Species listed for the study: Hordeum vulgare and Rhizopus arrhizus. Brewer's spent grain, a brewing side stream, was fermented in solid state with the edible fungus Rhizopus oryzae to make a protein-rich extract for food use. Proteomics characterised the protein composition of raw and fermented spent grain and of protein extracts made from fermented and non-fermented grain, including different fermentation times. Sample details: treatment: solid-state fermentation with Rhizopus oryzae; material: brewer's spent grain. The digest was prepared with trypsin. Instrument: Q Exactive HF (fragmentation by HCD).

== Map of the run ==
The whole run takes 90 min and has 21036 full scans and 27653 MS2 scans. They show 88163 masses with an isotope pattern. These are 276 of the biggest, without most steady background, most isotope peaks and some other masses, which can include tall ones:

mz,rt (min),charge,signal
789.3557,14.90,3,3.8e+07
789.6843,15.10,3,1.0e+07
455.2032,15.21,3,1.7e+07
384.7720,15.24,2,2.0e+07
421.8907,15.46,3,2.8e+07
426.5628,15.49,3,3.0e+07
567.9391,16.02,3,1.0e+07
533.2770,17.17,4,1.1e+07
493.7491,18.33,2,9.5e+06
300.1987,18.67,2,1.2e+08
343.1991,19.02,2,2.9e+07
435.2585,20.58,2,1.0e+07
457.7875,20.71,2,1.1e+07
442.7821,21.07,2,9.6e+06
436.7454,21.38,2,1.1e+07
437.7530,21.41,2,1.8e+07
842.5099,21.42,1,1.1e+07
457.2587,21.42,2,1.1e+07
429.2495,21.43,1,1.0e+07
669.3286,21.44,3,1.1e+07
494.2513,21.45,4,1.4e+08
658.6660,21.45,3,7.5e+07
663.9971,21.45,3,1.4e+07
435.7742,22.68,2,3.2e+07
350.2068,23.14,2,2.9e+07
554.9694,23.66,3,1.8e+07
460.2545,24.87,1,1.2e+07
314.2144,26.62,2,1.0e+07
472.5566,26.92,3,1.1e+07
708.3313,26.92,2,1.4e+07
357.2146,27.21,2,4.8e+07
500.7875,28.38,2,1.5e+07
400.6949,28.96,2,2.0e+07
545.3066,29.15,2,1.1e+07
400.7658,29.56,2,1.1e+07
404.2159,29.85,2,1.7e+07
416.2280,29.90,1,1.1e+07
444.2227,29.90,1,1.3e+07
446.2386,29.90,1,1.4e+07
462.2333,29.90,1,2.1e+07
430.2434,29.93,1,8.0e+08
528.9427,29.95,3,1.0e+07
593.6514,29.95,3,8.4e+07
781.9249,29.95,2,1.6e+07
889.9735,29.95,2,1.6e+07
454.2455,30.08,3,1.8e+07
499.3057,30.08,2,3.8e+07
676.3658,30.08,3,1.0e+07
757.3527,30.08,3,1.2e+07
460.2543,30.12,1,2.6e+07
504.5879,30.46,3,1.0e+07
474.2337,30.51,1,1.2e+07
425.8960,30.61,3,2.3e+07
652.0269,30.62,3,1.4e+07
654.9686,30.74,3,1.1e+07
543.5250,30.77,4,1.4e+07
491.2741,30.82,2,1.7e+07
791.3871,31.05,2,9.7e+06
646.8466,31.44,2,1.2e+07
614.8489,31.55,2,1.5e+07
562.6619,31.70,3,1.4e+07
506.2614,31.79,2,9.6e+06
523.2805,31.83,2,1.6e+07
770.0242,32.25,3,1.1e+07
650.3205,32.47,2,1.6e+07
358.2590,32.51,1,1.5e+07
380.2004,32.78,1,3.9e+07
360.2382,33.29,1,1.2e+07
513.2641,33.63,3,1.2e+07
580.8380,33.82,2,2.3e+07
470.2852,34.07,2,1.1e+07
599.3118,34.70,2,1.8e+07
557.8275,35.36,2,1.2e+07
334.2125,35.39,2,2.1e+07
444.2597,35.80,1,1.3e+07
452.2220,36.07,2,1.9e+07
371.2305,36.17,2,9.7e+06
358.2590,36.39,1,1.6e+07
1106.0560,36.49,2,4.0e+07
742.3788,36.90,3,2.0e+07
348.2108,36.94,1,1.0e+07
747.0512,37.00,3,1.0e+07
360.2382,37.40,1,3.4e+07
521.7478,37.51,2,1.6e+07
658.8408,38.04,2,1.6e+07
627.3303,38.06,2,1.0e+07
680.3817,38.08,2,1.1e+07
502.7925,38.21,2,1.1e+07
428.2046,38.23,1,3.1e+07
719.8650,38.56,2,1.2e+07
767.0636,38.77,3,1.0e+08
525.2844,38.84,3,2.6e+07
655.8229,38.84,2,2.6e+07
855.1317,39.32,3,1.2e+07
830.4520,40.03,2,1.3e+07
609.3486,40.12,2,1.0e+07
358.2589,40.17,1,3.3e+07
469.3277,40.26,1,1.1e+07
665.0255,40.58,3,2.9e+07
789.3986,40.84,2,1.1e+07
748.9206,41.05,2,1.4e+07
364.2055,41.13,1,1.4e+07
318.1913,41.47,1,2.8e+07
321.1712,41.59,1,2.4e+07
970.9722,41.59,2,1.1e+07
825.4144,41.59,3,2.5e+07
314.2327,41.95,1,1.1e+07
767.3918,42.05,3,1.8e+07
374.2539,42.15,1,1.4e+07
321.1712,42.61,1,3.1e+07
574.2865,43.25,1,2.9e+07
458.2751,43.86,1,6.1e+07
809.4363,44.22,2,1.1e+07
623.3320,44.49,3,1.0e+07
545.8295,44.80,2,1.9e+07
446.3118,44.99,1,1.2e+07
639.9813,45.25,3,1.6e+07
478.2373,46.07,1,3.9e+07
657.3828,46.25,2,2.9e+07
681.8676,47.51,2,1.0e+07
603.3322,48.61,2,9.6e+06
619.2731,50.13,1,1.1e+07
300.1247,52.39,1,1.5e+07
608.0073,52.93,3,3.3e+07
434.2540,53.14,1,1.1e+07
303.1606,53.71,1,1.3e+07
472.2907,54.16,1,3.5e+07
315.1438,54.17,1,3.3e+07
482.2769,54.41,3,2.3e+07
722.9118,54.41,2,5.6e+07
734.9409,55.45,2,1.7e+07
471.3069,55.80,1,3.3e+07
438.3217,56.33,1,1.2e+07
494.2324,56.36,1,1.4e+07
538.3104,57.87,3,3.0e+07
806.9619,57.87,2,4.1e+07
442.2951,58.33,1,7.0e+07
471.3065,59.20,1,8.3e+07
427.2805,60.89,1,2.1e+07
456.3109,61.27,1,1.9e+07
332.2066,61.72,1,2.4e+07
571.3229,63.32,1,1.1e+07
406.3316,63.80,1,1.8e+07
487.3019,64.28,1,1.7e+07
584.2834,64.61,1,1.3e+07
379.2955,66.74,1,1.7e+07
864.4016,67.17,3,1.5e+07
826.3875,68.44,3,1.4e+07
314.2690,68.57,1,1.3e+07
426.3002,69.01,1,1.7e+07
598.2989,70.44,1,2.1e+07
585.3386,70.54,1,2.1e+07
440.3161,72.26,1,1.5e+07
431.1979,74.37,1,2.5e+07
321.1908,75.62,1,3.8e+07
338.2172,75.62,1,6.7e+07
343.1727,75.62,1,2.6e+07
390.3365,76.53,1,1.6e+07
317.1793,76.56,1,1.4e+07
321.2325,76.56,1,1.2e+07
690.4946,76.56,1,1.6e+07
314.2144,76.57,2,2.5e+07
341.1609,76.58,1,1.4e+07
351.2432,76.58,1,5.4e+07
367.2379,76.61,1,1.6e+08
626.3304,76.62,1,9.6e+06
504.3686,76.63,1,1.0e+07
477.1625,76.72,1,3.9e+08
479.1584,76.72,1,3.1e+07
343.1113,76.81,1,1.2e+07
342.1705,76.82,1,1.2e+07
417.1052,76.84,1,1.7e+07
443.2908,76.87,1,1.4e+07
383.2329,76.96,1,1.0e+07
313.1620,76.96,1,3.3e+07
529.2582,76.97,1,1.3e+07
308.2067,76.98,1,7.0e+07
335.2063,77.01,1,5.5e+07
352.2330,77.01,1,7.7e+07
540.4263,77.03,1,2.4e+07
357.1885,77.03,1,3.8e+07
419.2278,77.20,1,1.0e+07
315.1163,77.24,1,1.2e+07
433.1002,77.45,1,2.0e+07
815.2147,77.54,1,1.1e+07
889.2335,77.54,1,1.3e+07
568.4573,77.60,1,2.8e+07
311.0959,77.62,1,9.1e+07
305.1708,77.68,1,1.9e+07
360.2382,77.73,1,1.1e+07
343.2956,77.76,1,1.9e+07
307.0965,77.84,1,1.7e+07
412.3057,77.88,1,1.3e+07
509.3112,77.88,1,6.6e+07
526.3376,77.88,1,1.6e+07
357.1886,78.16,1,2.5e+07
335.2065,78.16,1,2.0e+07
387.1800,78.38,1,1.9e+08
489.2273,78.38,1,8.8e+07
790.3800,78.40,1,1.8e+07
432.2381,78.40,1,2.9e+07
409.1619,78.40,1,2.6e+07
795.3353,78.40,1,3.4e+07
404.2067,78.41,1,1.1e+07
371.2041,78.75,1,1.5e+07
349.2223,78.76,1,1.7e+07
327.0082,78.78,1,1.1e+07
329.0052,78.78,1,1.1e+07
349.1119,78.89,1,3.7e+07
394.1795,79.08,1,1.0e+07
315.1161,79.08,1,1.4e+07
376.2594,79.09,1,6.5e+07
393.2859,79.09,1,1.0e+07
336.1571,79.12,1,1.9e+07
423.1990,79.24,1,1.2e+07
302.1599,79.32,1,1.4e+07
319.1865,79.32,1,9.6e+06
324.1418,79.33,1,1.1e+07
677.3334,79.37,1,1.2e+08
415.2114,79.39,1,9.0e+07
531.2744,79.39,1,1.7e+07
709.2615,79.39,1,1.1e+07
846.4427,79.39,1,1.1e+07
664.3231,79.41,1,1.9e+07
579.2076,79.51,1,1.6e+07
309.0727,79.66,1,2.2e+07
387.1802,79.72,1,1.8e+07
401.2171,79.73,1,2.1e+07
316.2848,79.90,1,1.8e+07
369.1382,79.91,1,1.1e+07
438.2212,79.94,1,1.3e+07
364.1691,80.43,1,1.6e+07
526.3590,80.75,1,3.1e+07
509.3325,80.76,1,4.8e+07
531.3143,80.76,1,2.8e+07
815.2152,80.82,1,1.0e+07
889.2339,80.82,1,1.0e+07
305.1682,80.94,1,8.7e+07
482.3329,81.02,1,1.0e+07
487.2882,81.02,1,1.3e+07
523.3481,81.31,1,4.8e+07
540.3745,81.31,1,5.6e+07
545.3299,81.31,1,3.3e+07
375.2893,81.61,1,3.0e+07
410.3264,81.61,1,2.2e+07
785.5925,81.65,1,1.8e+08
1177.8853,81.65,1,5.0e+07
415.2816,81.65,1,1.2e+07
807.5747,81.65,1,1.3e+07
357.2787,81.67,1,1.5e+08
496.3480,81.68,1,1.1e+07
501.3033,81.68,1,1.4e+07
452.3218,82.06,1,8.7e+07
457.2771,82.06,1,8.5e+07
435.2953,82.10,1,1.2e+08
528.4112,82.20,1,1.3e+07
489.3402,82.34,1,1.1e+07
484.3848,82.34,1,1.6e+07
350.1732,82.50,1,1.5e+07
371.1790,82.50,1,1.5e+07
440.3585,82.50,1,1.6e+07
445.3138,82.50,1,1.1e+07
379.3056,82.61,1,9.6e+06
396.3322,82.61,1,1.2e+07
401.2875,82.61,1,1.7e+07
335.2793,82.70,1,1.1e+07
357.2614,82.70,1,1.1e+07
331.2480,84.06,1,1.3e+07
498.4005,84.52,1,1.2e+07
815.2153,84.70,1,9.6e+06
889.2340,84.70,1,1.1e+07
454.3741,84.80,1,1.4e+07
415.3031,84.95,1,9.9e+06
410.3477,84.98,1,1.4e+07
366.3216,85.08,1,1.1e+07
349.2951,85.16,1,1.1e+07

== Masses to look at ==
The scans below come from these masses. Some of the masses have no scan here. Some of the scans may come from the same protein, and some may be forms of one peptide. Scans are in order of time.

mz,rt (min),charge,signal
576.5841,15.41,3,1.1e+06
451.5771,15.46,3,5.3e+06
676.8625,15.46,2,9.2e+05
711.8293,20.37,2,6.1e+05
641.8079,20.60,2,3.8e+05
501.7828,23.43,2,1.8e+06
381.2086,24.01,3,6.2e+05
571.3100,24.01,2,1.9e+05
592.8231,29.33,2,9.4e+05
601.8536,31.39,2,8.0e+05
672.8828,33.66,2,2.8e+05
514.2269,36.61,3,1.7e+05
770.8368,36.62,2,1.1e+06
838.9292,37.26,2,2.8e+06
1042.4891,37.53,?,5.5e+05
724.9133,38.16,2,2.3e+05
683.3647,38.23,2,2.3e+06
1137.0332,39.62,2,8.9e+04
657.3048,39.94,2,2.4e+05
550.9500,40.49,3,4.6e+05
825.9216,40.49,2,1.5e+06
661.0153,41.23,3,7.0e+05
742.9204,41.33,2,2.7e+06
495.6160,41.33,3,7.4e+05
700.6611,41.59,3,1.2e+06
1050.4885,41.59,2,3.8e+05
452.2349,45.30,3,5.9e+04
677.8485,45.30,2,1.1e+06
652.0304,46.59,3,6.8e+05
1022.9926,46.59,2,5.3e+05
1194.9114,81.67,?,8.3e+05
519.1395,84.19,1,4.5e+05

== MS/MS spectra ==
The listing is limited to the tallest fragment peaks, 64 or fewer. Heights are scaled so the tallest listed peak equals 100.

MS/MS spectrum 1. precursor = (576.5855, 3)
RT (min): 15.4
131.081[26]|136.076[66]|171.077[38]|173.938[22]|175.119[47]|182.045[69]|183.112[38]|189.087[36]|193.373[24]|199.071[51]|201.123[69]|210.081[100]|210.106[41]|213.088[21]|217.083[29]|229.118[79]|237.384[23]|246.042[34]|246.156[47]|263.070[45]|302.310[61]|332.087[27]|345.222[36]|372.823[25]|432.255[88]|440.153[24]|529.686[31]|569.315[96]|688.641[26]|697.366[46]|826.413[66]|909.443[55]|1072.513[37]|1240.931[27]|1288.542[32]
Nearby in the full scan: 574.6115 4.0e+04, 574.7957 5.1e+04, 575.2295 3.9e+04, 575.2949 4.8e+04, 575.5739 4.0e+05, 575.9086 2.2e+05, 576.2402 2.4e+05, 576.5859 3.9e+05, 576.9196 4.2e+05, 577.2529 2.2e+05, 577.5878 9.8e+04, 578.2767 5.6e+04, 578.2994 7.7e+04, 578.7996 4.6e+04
Assignment: IDM[+15.9949]SEYM[+15.9949]EQHSVAR
Estimated confidence: secure
Other possibilities: nothing close
Source protein: Chaperone protein ClpB1 (LOC123446999, F2E1V5, Hordeum vulgare)
Peak annotations: 175.119 [y1 +R], 246.156 [y2 +A], 345.222 [y3 +V], 432.255 [y4 +S], 569.315 [y5 +H], 697.366 [y6 +Q], 826.413 [y7 +E], 229.118 [b2 +ID], 1072.513 [y9-CH4SO], 201.123 [a2], 189.087 [internal SE-CO], 199.071 [internal SE-H2O], 217.083 [internal SE], 263.070 [internal DM[+15.9949]], 136.076 [imm Y]

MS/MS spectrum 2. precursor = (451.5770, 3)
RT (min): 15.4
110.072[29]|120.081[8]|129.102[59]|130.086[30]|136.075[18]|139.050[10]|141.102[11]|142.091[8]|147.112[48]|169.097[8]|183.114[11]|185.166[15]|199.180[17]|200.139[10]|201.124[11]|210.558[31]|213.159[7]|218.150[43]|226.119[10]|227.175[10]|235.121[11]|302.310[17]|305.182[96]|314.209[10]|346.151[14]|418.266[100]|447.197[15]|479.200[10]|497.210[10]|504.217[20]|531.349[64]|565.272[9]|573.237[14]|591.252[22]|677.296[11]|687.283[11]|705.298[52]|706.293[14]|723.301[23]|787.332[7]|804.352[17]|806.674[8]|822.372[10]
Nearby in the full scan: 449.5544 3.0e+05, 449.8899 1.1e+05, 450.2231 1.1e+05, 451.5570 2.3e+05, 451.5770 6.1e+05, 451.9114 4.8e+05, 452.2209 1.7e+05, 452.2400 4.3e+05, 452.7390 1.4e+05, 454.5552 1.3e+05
Assignment: EPHTGSNVIISAK
Estimated confidence: secure
Other possibilities: nothing close
Source protein: Uncharacterized protein (G6F51_005454, A0A9P7CBQ2)
Peak annotations: 147.112 [y1 +K], 218.150 [y2 +A], 305.182 [y3 +S], 418.266 [y4 +I], 531.349 [y5 +I], 723.301 [b7], 822.372 [b8 +V], 129.102 [y1-H2O], 130.086 [y1-NH3], 200.139 [y2-H2O], 201.124 [y2-NH3], 346.151 [b3-H2O], 447.197 [b4-H2O], 504.217 [b5-H2O], 591.252 [b6-H2O], 705.298 [b7-H2O], 185.166 [internal VI-CO], 199.180 [internal II-CO], 213.159 [internal VI], 227.175 [internal II], 235.121 [internal PH], 314.209 [internal IIS], 110.072 [imm H]

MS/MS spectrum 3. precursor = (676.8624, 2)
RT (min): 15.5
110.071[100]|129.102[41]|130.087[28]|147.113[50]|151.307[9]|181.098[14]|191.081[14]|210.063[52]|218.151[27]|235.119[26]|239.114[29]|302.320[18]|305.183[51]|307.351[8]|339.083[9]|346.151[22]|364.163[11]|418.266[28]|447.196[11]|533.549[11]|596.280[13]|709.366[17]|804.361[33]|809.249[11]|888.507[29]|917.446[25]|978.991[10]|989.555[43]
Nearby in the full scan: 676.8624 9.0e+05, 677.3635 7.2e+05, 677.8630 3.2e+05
The same neutral mass as scan 2, at another charge and at about the same time. The peaks in common include scan 2's y1, y2, y3 and y4.
Assignment: EPHTGSNVIISAK
Estimated confidence: secure
Other possibilities: nothing close
Source protein: Uncharacterized protein (G6F51_005454, A0A9P7CBQ2)
Peak annotations: 147.113 [y1 +K], 218.151 [y2 +A], 305.183 [y3 +S], 418.266 [y4 +I], 888.507 [y9], 989.555 [y10 +T], 364.163 [b3 +EPH], 129.102 [y1-H2O], 130.087 [y1-NH3], 346.151 [b3-H2O], 447.196 [b4-H2O], 804.361 [b8-H2O], 917.446 [b9-H2O], 235.119 [internal PH], 239.114 [internal HT], 110.071 [imm H]

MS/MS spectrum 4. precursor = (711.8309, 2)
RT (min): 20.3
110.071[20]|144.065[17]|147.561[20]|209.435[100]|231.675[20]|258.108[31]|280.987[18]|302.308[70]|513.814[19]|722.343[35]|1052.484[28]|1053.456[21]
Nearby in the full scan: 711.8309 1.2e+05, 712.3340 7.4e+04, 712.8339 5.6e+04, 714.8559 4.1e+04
Assignment: AGELAGSDPDYATR
Estimated confidence: uncertain
Other possibilities: nothing close
Source protein: Catalase (G6F51_001936, A0A9P6YL23), if the peptide is right
Peak annotations: 722.343 [y6], 1052.484 [y10], 258.108 [b3 +AGE]

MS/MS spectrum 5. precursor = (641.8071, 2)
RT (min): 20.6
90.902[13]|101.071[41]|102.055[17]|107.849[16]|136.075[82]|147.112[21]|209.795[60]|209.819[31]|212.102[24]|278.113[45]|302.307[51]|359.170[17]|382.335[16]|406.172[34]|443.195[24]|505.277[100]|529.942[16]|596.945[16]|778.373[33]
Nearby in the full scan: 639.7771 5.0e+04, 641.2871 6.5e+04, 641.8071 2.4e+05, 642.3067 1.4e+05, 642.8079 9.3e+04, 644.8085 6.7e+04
Assignment: YNQVSADPNFK
Estimated confidence: secure
Other possibilities: nothing close
Source protein: NADH:ubiquinone oxidoreductase 30kDa subunit domain-containing protein (G6F51_004757, A0A9P6YFF5)
Peak annotations: 147.112 [y1 +K], 505.277 [y4 +PNF], 778.373 [y7 +SAD], 278.113 [b2 +YN], 406.172 [b3 +Q], 212.102 [internal PN], 359.170 [internal PNF], 101.071 [imm Q], 136.075 [imm Y]

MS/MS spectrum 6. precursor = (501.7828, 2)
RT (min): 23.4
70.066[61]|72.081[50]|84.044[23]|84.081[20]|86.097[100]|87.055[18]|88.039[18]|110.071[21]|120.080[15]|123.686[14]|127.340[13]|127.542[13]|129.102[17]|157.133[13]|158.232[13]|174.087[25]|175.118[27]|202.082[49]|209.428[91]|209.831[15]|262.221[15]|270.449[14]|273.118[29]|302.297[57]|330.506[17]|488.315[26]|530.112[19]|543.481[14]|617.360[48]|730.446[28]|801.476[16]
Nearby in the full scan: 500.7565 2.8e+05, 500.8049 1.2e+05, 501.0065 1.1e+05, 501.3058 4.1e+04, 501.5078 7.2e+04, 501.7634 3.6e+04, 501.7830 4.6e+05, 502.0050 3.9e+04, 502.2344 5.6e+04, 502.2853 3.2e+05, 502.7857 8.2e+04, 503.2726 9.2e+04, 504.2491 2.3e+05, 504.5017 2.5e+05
Assignment: NSAIEIVTR
Estimated confidence: secure
Other possibilities: nothing close
Source protein: Pyruvate carboxylase (G6F51_001267, A0A9P7CFW1)
Peak annotations: 175.118 [y1 +R], 488.315 [y4 +IVT], 617.360 [y5 +E], 730.446 [y6 +I], 801.476 [y7 +A], 202.082 [b2 +NS], 273.118 [b3 +A], 87.055 [a1], 174.087 [a2], 72.081 [imm V], 84.044 [imm E-H2O], 86.097 [imm L/I]

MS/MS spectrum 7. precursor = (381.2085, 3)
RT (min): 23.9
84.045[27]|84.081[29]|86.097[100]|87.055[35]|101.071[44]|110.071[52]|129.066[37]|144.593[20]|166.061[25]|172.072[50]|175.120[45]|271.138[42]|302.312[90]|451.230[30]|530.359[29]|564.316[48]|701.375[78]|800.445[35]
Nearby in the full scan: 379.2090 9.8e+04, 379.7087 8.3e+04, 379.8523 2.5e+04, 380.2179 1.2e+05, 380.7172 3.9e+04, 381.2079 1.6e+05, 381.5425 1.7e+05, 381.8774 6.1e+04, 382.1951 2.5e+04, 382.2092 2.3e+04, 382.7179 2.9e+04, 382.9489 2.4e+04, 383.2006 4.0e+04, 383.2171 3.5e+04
Assignment: AGNVVHLFER
Estimated confidence: secure
Other possibilities: nothing close
Source protein: Pyruvate carboxylase (G6F51_001267, A0A9P7CFW1)
Peak annotations: 175.120 [y1 +R], 451.230 [y3 +FE], 564.316 [y4 +L], 701.375 [y5 +H], 800.445 [y6 +V], 129.066 [b2 +AG], 101.071 [a2], 172.072 [internal GN], 84.045 [imm E-H2O], 86.097 [imm L/I], 87.055 [imm N], 110.071 [imm H]

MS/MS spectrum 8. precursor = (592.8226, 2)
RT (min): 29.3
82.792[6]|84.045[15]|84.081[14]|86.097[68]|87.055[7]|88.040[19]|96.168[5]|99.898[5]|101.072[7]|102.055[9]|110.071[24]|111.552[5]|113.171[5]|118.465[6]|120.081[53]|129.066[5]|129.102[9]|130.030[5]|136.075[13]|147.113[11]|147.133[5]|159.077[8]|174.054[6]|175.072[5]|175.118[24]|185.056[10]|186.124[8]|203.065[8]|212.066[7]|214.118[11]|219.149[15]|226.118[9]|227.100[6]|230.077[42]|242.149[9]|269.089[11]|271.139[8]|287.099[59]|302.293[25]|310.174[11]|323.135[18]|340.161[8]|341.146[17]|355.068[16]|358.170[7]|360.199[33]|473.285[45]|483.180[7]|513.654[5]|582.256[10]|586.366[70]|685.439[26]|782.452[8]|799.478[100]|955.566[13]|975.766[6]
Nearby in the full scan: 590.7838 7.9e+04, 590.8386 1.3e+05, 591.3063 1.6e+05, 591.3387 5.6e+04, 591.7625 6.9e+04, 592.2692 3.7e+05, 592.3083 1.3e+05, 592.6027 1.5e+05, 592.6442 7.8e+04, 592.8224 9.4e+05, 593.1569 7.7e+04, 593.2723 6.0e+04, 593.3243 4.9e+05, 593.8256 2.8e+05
Assignment: DNGVNVIIGQR
Estimated confidence: secure
Other possibilities: nothing close
Source protein: ketol-acid reductoisomerase (NADP(+)) (G6F64_006512, A0A9P7BRH1)
Peak annotations: 175.118 [y1 +R], 360.199 [y3 +GQ], 473.285 [y4 +I], 586.366 [y5 +I], 685.439 [y6 +V], 799.478 [y7 +N], 955.566 [y9 +GV], 230.077 [b2 +DN], 287.099 [b3 +G], 782.452 [y7-NH3], 212.066 [b2-H2O], 269.089 [b3-H2O], 483.180 [b5-NH3], 582.256 [b6-NH3], 88.040 [a1], 186.124 [internal VN-CO], 214.118 [internal VN], 271.139 [internal NGV], 84.045 [imm Q-NH3], 86.097 [imm L/I], 87.055 [imm N], 101.072 [imm Q]

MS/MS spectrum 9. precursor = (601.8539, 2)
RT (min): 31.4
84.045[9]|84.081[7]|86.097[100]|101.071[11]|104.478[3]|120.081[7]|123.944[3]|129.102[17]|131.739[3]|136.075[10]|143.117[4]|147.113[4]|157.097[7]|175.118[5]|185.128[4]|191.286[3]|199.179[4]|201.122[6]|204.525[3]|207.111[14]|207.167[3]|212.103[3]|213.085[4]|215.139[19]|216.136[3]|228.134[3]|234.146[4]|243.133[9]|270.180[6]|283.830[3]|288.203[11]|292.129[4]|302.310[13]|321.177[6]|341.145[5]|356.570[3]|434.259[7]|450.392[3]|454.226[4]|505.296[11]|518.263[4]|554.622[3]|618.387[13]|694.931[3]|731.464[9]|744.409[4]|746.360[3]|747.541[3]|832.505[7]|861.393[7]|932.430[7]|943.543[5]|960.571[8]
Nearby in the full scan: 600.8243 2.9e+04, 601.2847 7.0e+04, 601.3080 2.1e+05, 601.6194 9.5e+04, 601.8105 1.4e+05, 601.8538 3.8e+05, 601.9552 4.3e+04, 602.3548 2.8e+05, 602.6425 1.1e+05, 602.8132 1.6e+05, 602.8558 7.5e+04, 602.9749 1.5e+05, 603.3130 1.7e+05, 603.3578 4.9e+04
Assignment: IEQTILALSSK
Estimated confidence: secure
Other possibilities: nothing close
Source protein: Catalase (G6F51_001936, A0A9P6YL23)
Peak annotations: 147.113 [y1 +K], 234.146 [y2 +S], 321.177 [y3 +S], 434.259 [y4 +L], 505.296 [y5 +A], 618.387 [y6 +L], 731.464 [y7 +I], 832.505 [y8 +T], 960.571 [y9 +Q], 243.133 [b2 +IE], 129.102 [y1-H2O], 216.136 [y2-H2O], 943.543 [y9-NH3], 454.226 [b4-H2O], 215.139 [a2], 185.128 [internal LA], 201.122 [internal LS], 84.045 [imm E-H2O], 84.081 [imm K-NH3], 86.097 [imm L/I], 101.071 [imm Q]

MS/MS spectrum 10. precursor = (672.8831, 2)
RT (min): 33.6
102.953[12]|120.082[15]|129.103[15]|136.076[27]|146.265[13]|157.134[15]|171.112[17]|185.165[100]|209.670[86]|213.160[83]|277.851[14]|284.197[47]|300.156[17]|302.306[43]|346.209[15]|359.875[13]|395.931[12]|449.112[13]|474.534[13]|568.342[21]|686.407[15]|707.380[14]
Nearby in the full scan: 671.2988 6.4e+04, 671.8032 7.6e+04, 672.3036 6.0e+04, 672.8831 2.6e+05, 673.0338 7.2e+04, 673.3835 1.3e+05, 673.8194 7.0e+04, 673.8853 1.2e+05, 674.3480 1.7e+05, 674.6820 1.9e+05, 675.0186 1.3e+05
Assignment: LVALDM[+15.9949]GALVAGAK
Estimated confidence: probable
Other possibilities: nothing close
Source protein: Chaperone protein ClpB1 (LOC123446999, F2E1V5, Hordeum vulgare)
Peak annotations: 346.209 [y4], 686.407 [y8], 213.160 [b2 +LV], 284.197 [b3 +A], 129.103 [y1-H2O], 185.165 [a2], 171.112 [internal VA], 300.156 [internal ALD]

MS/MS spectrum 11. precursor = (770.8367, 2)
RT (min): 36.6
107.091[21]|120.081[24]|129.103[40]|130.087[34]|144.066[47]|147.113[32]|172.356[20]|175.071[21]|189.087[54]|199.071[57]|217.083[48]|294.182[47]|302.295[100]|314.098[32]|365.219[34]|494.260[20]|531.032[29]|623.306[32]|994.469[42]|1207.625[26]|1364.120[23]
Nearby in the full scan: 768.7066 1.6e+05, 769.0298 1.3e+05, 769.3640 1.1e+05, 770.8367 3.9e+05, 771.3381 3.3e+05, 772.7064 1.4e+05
Assignment: DTDSQEEIEEAFK
Estimated confidence: secure
Other possibilities: nothing close
Source protein: Calmodulin (G6F51_011310, A0A9P7C4V6)
Peak annotations: 147.113 [y1 +K], 294.182 [y2 +F], 365.219 [y3 +A], 494.260 [y4 +E], 623.306 [y5 +E], 994.469 [y8 +EEI], 217.083 [b2 +DT], 129.103 [y1-H2O], 130.087 [y1-NH3], 199.071 [b2-H2O], 314.098 [b3-H2O], 189.087 [a2], 120.081 [imm F]

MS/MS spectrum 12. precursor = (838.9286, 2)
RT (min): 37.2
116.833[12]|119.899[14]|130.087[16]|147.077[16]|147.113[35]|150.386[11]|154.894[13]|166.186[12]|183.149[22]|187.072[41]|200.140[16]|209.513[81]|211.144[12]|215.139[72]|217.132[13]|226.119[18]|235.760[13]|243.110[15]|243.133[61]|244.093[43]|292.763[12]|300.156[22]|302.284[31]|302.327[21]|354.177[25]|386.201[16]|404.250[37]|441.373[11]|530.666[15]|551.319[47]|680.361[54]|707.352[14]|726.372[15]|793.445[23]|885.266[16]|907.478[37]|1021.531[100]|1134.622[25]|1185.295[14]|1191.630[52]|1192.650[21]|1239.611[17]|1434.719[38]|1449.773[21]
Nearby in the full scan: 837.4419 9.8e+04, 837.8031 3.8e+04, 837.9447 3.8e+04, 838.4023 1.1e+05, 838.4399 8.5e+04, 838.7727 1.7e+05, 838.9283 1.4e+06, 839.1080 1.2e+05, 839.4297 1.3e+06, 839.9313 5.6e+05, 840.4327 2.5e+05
Assignment: IEGGEGINNIEFGSIK
Estimated confidence: secure
Other possibilities: nothing close
Source protein: Uncharacterized protein (G6F51_005454, A0A9P7CBQ2)
Peak annotations: 147.113 [y1 +K], 404.250 [y4 +GSI], 551.319 [y5 +F], 680.361 [y6 +E], 793.445 [y7 +I], 907.478 [y8 +N], 1021.531 [y9 +N], 1134.622 [y10 +I], 1191.630 [y11 +G], 1434.719 [y14 +GGE], 243.133 [b2 +IE], 300.156 [b3 +G], 130.087 [y1-NH3], 215.139 [a2], 187.072 [internal EG], 244.093 [internal EGG]

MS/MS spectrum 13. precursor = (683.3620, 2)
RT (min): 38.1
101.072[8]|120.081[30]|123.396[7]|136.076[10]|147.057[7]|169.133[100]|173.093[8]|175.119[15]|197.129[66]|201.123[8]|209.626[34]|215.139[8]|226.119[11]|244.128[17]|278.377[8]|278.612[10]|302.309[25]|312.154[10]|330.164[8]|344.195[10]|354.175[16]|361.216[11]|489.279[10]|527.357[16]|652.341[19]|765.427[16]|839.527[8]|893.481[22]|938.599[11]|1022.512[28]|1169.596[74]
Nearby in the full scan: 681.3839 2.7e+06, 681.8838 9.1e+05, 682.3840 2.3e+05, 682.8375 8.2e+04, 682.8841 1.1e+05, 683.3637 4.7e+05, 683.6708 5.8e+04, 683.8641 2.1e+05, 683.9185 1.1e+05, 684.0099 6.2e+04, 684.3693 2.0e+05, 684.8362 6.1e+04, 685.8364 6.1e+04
Assignment: PVFEQLYQSVR
Estimated confidence: secure
Other possibilities: nothing close
Source protein: ketol-acid reductoisomerase (NADP(+)) (G6F64_006512, A0A9P7BRH1)
Peak annotations: 175.119 [y1 +R], 361.216 [y3 +SV], 489.279 [y4 +Q], 652.341 [y5 +Y], 765.427 [y6 +L], 893.481 [y7 +Q], 1022.512 [y8 +E], 1169.596 [y9 +F], 197.129 [b2 +PV], 344.195 [b3 +F], 169.133 [a2], 101.072 [imm Q], 120.081 [imm F], 136.076 [imm Y]

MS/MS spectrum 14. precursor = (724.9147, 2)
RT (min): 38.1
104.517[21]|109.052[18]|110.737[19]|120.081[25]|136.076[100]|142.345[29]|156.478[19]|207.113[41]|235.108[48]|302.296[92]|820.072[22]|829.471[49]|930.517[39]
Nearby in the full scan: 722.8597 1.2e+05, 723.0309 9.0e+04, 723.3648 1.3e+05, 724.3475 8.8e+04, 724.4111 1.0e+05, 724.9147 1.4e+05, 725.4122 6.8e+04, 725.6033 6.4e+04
Assignment: YALGITPLNTGSIK with an M+1 precursor
Estimated confidence: outside chance
Other possibilities: YALGITPINTGSIK with an M+1 precursor (outside chance)
These differ only by I and L, which have the same mass.
Source protein: Heme peroxidase (G6F51_007718, A0A9P6Y844), if the peptide is right
Peak annotations, taking the likeliest candidate: 930.517 [y9], 235.108 [b2 +YA], 829.471 [b8], 207.113 [a2], 136.076 [imm Y]

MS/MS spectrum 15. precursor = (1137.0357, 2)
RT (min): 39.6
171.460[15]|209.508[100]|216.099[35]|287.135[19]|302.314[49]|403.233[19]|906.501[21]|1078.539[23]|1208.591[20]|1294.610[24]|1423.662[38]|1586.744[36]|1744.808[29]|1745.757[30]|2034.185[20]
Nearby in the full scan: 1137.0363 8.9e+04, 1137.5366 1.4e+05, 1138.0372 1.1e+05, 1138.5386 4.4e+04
Assignment: SQAEISAYESEGDYVIQVER
Estimated confidence: probable
Other possibilities: nothing close
Source protein: Uncharacterized protein (G6F51_005454, A0A9P7CBQ2)
Peak annotations: 403.233 [y3 +VER], 906.501 [y7], 1078.539 [y9 +GD], 1294.610 [y11 +SE], 1423.662 [y12 +E], 1586.744 [y13 +Y], 1744.808 [y15 +SA], 216.099 [b2 +SQ], 287.135 [b3 +A]

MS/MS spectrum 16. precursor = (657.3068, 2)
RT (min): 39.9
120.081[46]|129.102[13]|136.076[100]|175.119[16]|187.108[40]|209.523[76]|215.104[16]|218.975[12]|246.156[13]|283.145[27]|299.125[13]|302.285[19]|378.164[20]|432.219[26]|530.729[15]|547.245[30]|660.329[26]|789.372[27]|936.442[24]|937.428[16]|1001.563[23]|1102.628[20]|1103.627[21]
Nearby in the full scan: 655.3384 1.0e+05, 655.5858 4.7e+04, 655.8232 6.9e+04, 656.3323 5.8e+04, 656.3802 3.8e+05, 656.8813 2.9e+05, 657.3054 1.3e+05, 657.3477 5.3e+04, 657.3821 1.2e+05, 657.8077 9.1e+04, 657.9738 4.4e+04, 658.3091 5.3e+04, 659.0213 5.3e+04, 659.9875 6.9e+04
Assignment: DVYFELN[+0.9840]GEAR
Estimated confidence: secure
Other possibilities: nothing close
Source protein: Pyruvate carboxylase (G6F51_001267, A0A9P7CFW1)
Peak annotations: 175.119 [y1 +R], 246.156 [y2 +A], 432.219 [y4 +GE], 547.245 [y5 +N[+0.9840]], 660.329 [y6 +L], 789.372 [y7 +E], 936.442 [y8 +F], 215.104 [b2 +DV], 378.164 [b3 +Y], 187.108 [a2], 120.081 [imm F], 136.076 [imm Y]

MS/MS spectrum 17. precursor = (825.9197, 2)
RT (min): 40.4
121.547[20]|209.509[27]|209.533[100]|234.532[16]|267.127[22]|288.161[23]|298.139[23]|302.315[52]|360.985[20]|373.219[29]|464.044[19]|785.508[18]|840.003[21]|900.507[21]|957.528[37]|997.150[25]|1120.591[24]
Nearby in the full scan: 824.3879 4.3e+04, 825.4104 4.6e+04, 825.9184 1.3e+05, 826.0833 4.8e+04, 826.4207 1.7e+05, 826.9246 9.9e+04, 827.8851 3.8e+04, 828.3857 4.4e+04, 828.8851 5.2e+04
Assignment: DTVSQYGDLSVLPTR
Estimated confidence: probable
Other possibilities: nothing close
Source protein: Pyruvate carboxylase (G6F51_001267, A0A9P7CFW1)
Peak annotations: 373.219 [y3 +PTR], 900.507 [y8], 957.528 [y9 +G], 1120.591 [y10 +Y], 298.139 [b3-H2O]

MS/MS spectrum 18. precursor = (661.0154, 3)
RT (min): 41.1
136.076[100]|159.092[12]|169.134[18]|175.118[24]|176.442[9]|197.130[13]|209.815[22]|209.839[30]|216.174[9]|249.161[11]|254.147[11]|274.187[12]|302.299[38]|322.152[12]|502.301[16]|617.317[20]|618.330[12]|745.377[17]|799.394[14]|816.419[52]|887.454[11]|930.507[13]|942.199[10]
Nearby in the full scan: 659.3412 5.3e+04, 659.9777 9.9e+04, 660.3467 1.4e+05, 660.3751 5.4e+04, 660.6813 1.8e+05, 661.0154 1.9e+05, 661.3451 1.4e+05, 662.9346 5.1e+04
Assignment: IGQYTPVGAYLAQDEVVR with an M+2 precursor
Estimated confidence: probable
Other possibilities: nothing close
Source protein: Pyruvate carboxylase (G6F51_001267, A0A9P7CFW1)
Peak annotations: 175.118 [y1 +R], 274.187 [y2 +V], 502.301 [y4 +EV], 617.317 [y5 +D], 745.377 [y6 +Q], 816.419 [b8], 887.454 [b9 +A], 799.394 [b8-NH3], 254.147 [internal PVG], 136.076 [imm Y]

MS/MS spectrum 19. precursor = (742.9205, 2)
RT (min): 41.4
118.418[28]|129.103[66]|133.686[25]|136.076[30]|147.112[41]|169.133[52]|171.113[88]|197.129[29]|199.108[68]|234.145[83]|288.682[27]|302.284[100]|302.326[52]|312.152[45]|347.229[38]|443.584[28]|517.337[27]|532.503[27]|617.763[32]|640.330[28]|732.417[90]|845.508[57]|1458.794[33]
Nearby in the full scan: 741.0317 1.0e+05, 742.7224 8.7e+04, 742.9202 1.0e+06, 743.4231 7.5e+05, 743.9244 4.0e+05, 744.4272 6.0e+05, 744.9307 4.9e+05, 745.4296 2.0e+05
Assignment: TPVDNLISQGLISK
Estimated confidence: secure
Other possibilities: nothing close
Source protein: rhizopuspepsin (G6F51_001049, A0A9P7CG32)
Peak annotations: 147.112 [y1 +K], 234.145 [y2 +S], 347.229 [y3 +I], 517.337 [y5 +GL], 732.417 [y7 +SQ], 845.508 [y8 +I], 199.108 [b2 +TP], 640.330 [b6], 129.103 [y1-H2O], 171.113 [a2], 169.133 [internal PV-CO], 197.129 [internal PV]

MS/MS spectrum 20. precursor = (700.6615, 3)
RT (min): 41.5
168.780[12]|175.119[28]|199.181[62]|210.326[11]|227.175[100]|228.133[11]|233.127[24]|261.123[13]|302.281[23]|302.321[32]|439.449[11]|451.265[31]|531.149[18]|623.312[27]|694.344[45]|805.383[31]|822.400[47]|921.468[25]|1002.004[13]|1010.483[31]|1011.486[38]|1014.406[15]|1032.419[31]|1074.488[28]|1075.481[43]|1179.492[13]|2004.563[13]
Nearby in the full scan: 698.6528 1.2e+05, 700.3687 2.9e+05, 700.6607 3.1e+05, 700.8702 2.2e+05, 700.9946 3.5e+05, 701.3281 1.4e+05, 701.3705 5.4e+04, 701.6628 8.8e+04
Assignment: HSFTLTDDDFVQAGDLYR
Estimated confidence: probable
Other possibilities: nothing close
Source protein: Catalase (G6F51_001936, A0A9P6YL23)
Peak annotations: 175.119 [y1 +R], 451.265 [y3 +LY], 623.312 [y5 +GD], 694.344 [y6 +A], 822.400 [y7 +Q], 921.468 [y8 +V], 1032.419 [b9], 1179.492 [b10 +F], 805.383 [y7-NH3], 1014.406 [b9-H2O]

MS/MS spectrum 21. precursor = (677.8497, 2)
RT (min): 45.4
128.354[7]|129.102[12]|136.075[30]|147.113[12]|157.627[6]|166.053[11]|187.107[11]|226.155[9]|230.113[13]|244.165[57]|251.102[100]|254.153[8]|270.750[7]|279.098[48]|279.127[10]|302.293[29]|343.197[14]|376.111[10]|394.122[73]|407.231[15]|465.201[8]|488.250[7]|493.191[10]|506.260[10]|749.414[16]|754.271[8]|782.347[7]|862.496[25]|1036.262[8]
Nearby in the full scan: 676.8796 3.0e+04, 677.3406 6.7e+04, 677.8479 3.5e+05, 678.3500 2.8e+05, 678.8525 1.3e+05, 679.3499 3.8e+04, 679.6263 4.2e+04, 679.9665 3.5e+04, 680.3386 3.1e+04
Assignment: DYDVISAALYPK
Estimated confidence: secure
Other possibilities: nothing close
Source protein: Pyruvate carboxylase (G6F51_001267, A0A9P7CFW1)
Peak annotations: 147.113 [y1 +K], 244.165 [y2 +P], 407.231 [y3 +Y], 749.414 [y7], 862.496 [y8 +I], 279.098 [b2 +DY], 394.122 [b3 +D], 493.191 [b4 +V], 129.102 [y1-H2O], 226.155 [y2-H2O], 376.111 [b3-H2O], 251.102 [a2], 230.113 [internal SAA], 343.197 [internal ISAA], 136.075 [imm Y]

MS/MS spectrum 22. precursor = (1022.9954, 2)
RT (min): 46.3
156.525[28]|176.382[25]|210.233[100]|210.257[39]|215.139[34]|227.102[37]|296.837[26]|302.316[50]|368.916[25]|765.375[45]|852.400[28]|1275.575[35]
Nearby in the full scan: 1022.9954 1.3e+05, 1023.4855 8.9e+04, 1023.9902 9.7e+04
Assignment: LEPESTIFEFSPETYQK
Estimated confidence: uncertain
Other possibilities: nothing close
Source protein: Uncharacterized protein (G6F51_005454, A0A9P7CBQ2), if the peptide is right
Peak annotations: 765.375 [y6], 852.400 [y7 +S], 1275.575 [y10 +FEF], 215.139 [a2]

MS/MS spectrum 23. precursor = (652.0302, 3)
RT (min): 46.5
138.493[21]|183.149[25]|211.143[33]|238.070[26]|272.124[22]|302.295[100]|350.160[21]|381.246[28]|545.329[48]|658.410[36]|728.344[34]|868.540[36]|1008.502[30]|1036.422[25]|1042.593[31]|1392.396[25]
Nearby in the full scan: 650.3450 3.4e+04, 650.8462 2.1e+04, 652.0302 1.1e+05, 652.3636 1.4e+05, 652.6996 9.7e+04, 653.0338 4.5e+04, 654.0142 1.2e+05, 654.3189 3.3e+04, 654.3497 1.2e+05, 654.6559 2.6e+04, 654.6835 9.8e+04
Assignment: VPATETEAISSPLLGIVEK
Estimated confidence: uncertain
Other possibilities: nothing close
Source protein: Rab GDP dissociation inhibitor (G6F51_010292, A0A9P6Y2C9), if the peptide is right
Peak annotations: 545.329 [y5], 658.410 [y6 +L], 868.540 [y8 +PL], 728.344 [b7], 272.124 [internal SSP]

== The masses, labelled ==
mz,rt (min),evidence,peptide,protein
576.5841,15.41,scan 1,IDM[+15.9949]SEYM[+15.9949]EQHSVAR,Chaperone protein ClpB1 (F2E1V5)
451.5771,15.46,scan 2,EPHTGSNVIISAK,Uncharacterized protein (A0A9P7CBQ2)
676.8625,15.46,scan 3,EPHTGSNVIISAK,Uncharacterized protein (A0A9P7CBQ2)
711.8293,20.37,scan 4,AGELAGSDPDYATR (uncertain),"Catalase (A0A9P6YL23), if the peptide is right"
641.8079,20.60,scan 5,YNQVSADPNFK,NADH:ubiquinone oxidoreductase 30kDa subunit domain-containing protein (A0A9P6YFF5)
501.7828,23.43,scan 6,NSAIEIVTR,Pyruvate carboxylase (A0A9P7CFW1)
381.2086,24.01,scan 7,AGNVVHLFER,Pyruvate carboxylase (A0A9P7CFW1)
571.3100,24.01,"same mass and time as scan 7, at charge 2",AGNVVHLFER,Pyruvate carboxylase (A0A9P7CFW1)
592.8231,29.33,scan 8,DNGVNVIIGQR,ketol-acid reductoisomerase (NADP(+)) (A0A9P7BRH1)
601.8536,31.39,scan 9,IEQTILALSSK,Catalase (A0A9P6YL23)
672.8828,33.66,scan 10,LVALDM[+15.9949]GALVAGAK,Chaperone protein ClpB1 (F2E1V5)
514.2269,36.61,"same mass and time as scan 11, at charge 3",DTDSQEEIEEAFK,Calmodulin (A0A9P7C4V6)
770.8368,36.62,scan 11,DTDSQEEIEEAFK,Calmodulin (A0A9P7C4V6)
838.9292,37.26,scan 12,IEGGEGINNIEFGSIK,Uncharacterized protein (A0A9P7CBQ2)
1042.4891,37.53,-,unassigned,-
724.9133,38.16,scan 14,YALGITPLNTGSIK with an M+1 precursor (only a guess),"Heme peroxidase (A0A9P6Y844), if the peptide is right"
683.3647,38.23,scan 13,PVFEQLYQSVR,ketol-acid reductoisomerase (NADP(+)) (A0A9P7BRH1)
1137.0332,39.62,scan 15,SQAEISAYESEGDYVIQVER,Uncharacterized protein (A0A9P7CBQ2)
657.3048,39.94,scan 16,DVYFELN[+0.9840]GEAR,Pyruvate carboxylase (A0A9P7CFW1)
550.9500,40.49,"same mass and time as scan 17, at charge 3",DTVSQYGDLSVLPTR,Pyruvate carboxylase (A0A9P7CFW1)
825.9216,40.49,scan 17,DTVSQYGDLSVLPTR,Pyruvate carboxylase (A0A9P7CFW1)
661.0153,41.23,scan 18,IGQYTPVGAYLAQDEVVR with an M+2 precursor,Pyruvate carboxylase (A0A9P7CFW1)
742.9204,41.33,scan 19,TPVDNLISQGLISK,rhizopuspepsin (A0A9P7CG32)
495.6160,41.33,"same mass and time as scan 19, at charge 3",TPVDNLISQGLISK,rhizopuspepsin (A0A9P7CG32)
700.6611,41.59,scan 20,HSFTLTDDDFVQAGDLYR,Catalase (A0A9P6YL23)
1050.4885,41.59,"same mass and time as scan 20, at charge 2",HSFTLTDDDFVQAGDLYR,Catalase (A0A9P6YL23)
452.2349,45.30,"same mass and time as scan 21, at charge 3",DYDVISAALYPK,Pyruvate carboxylase (A0A9P7CFW1)
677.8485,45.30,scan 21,DYDVISAALYPK,Pyruvate carboxylase (A0A9P7CFW1)
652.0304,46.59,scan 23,VPATETEAISSPLLGIVEK (uncertain),"Rab GDP dissociation inhibitor (A0A9P6Y2C9), if the peptide is right"
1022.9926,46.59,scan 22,LEPESTIFEFSPETYQK (uncertain),"Uncharacterized protein (A0A9P7CBQ2), if the peptide is right"
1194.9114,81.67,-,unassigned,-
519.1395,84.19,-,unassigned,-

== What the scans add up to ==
- Scans 1 and 10: 2 peptides of Chaperone protein ClpB1 (LOC123446999, F2E1V5, Hordeum vulgare). These scans cover residues 240-253 and 634-647 of its 916 residues.
- Scans 2, 3, 12 and 15: 3 peptides of Uncharacterized protein (G6F51_005454, A0A9P7CBQ2). These scans cover residues 188-207, 259-274 and 391-403 of its 413 residues. Scan 22 may belong here too.
- Scans 6, 7, 16, 17, 18 and 21: 6 peptides of Pyruvate carboxylase (G6F51_001267, A0A9P7CFW1). These scans cover residues 76-93, 243-252, 1001-1012, 1019-1033, 1072-1082 and 1090-1098 of its 1179 residues.
- Scans 8 and 13: 2 peptides of ketol-acid reductoisomerase (NADP(+)) (G6F64_006512, A0A9P7BRH1). These scans cover residues 97-107 and 335-345 of its 396 residues.
- Scans 9 and 20: 2 peptides of Catalase (G6F51_001936, A0A9P6YL23). These scans cover residues 412-429 and 473-483 of its 484 residues. Scan 4 may belong here too.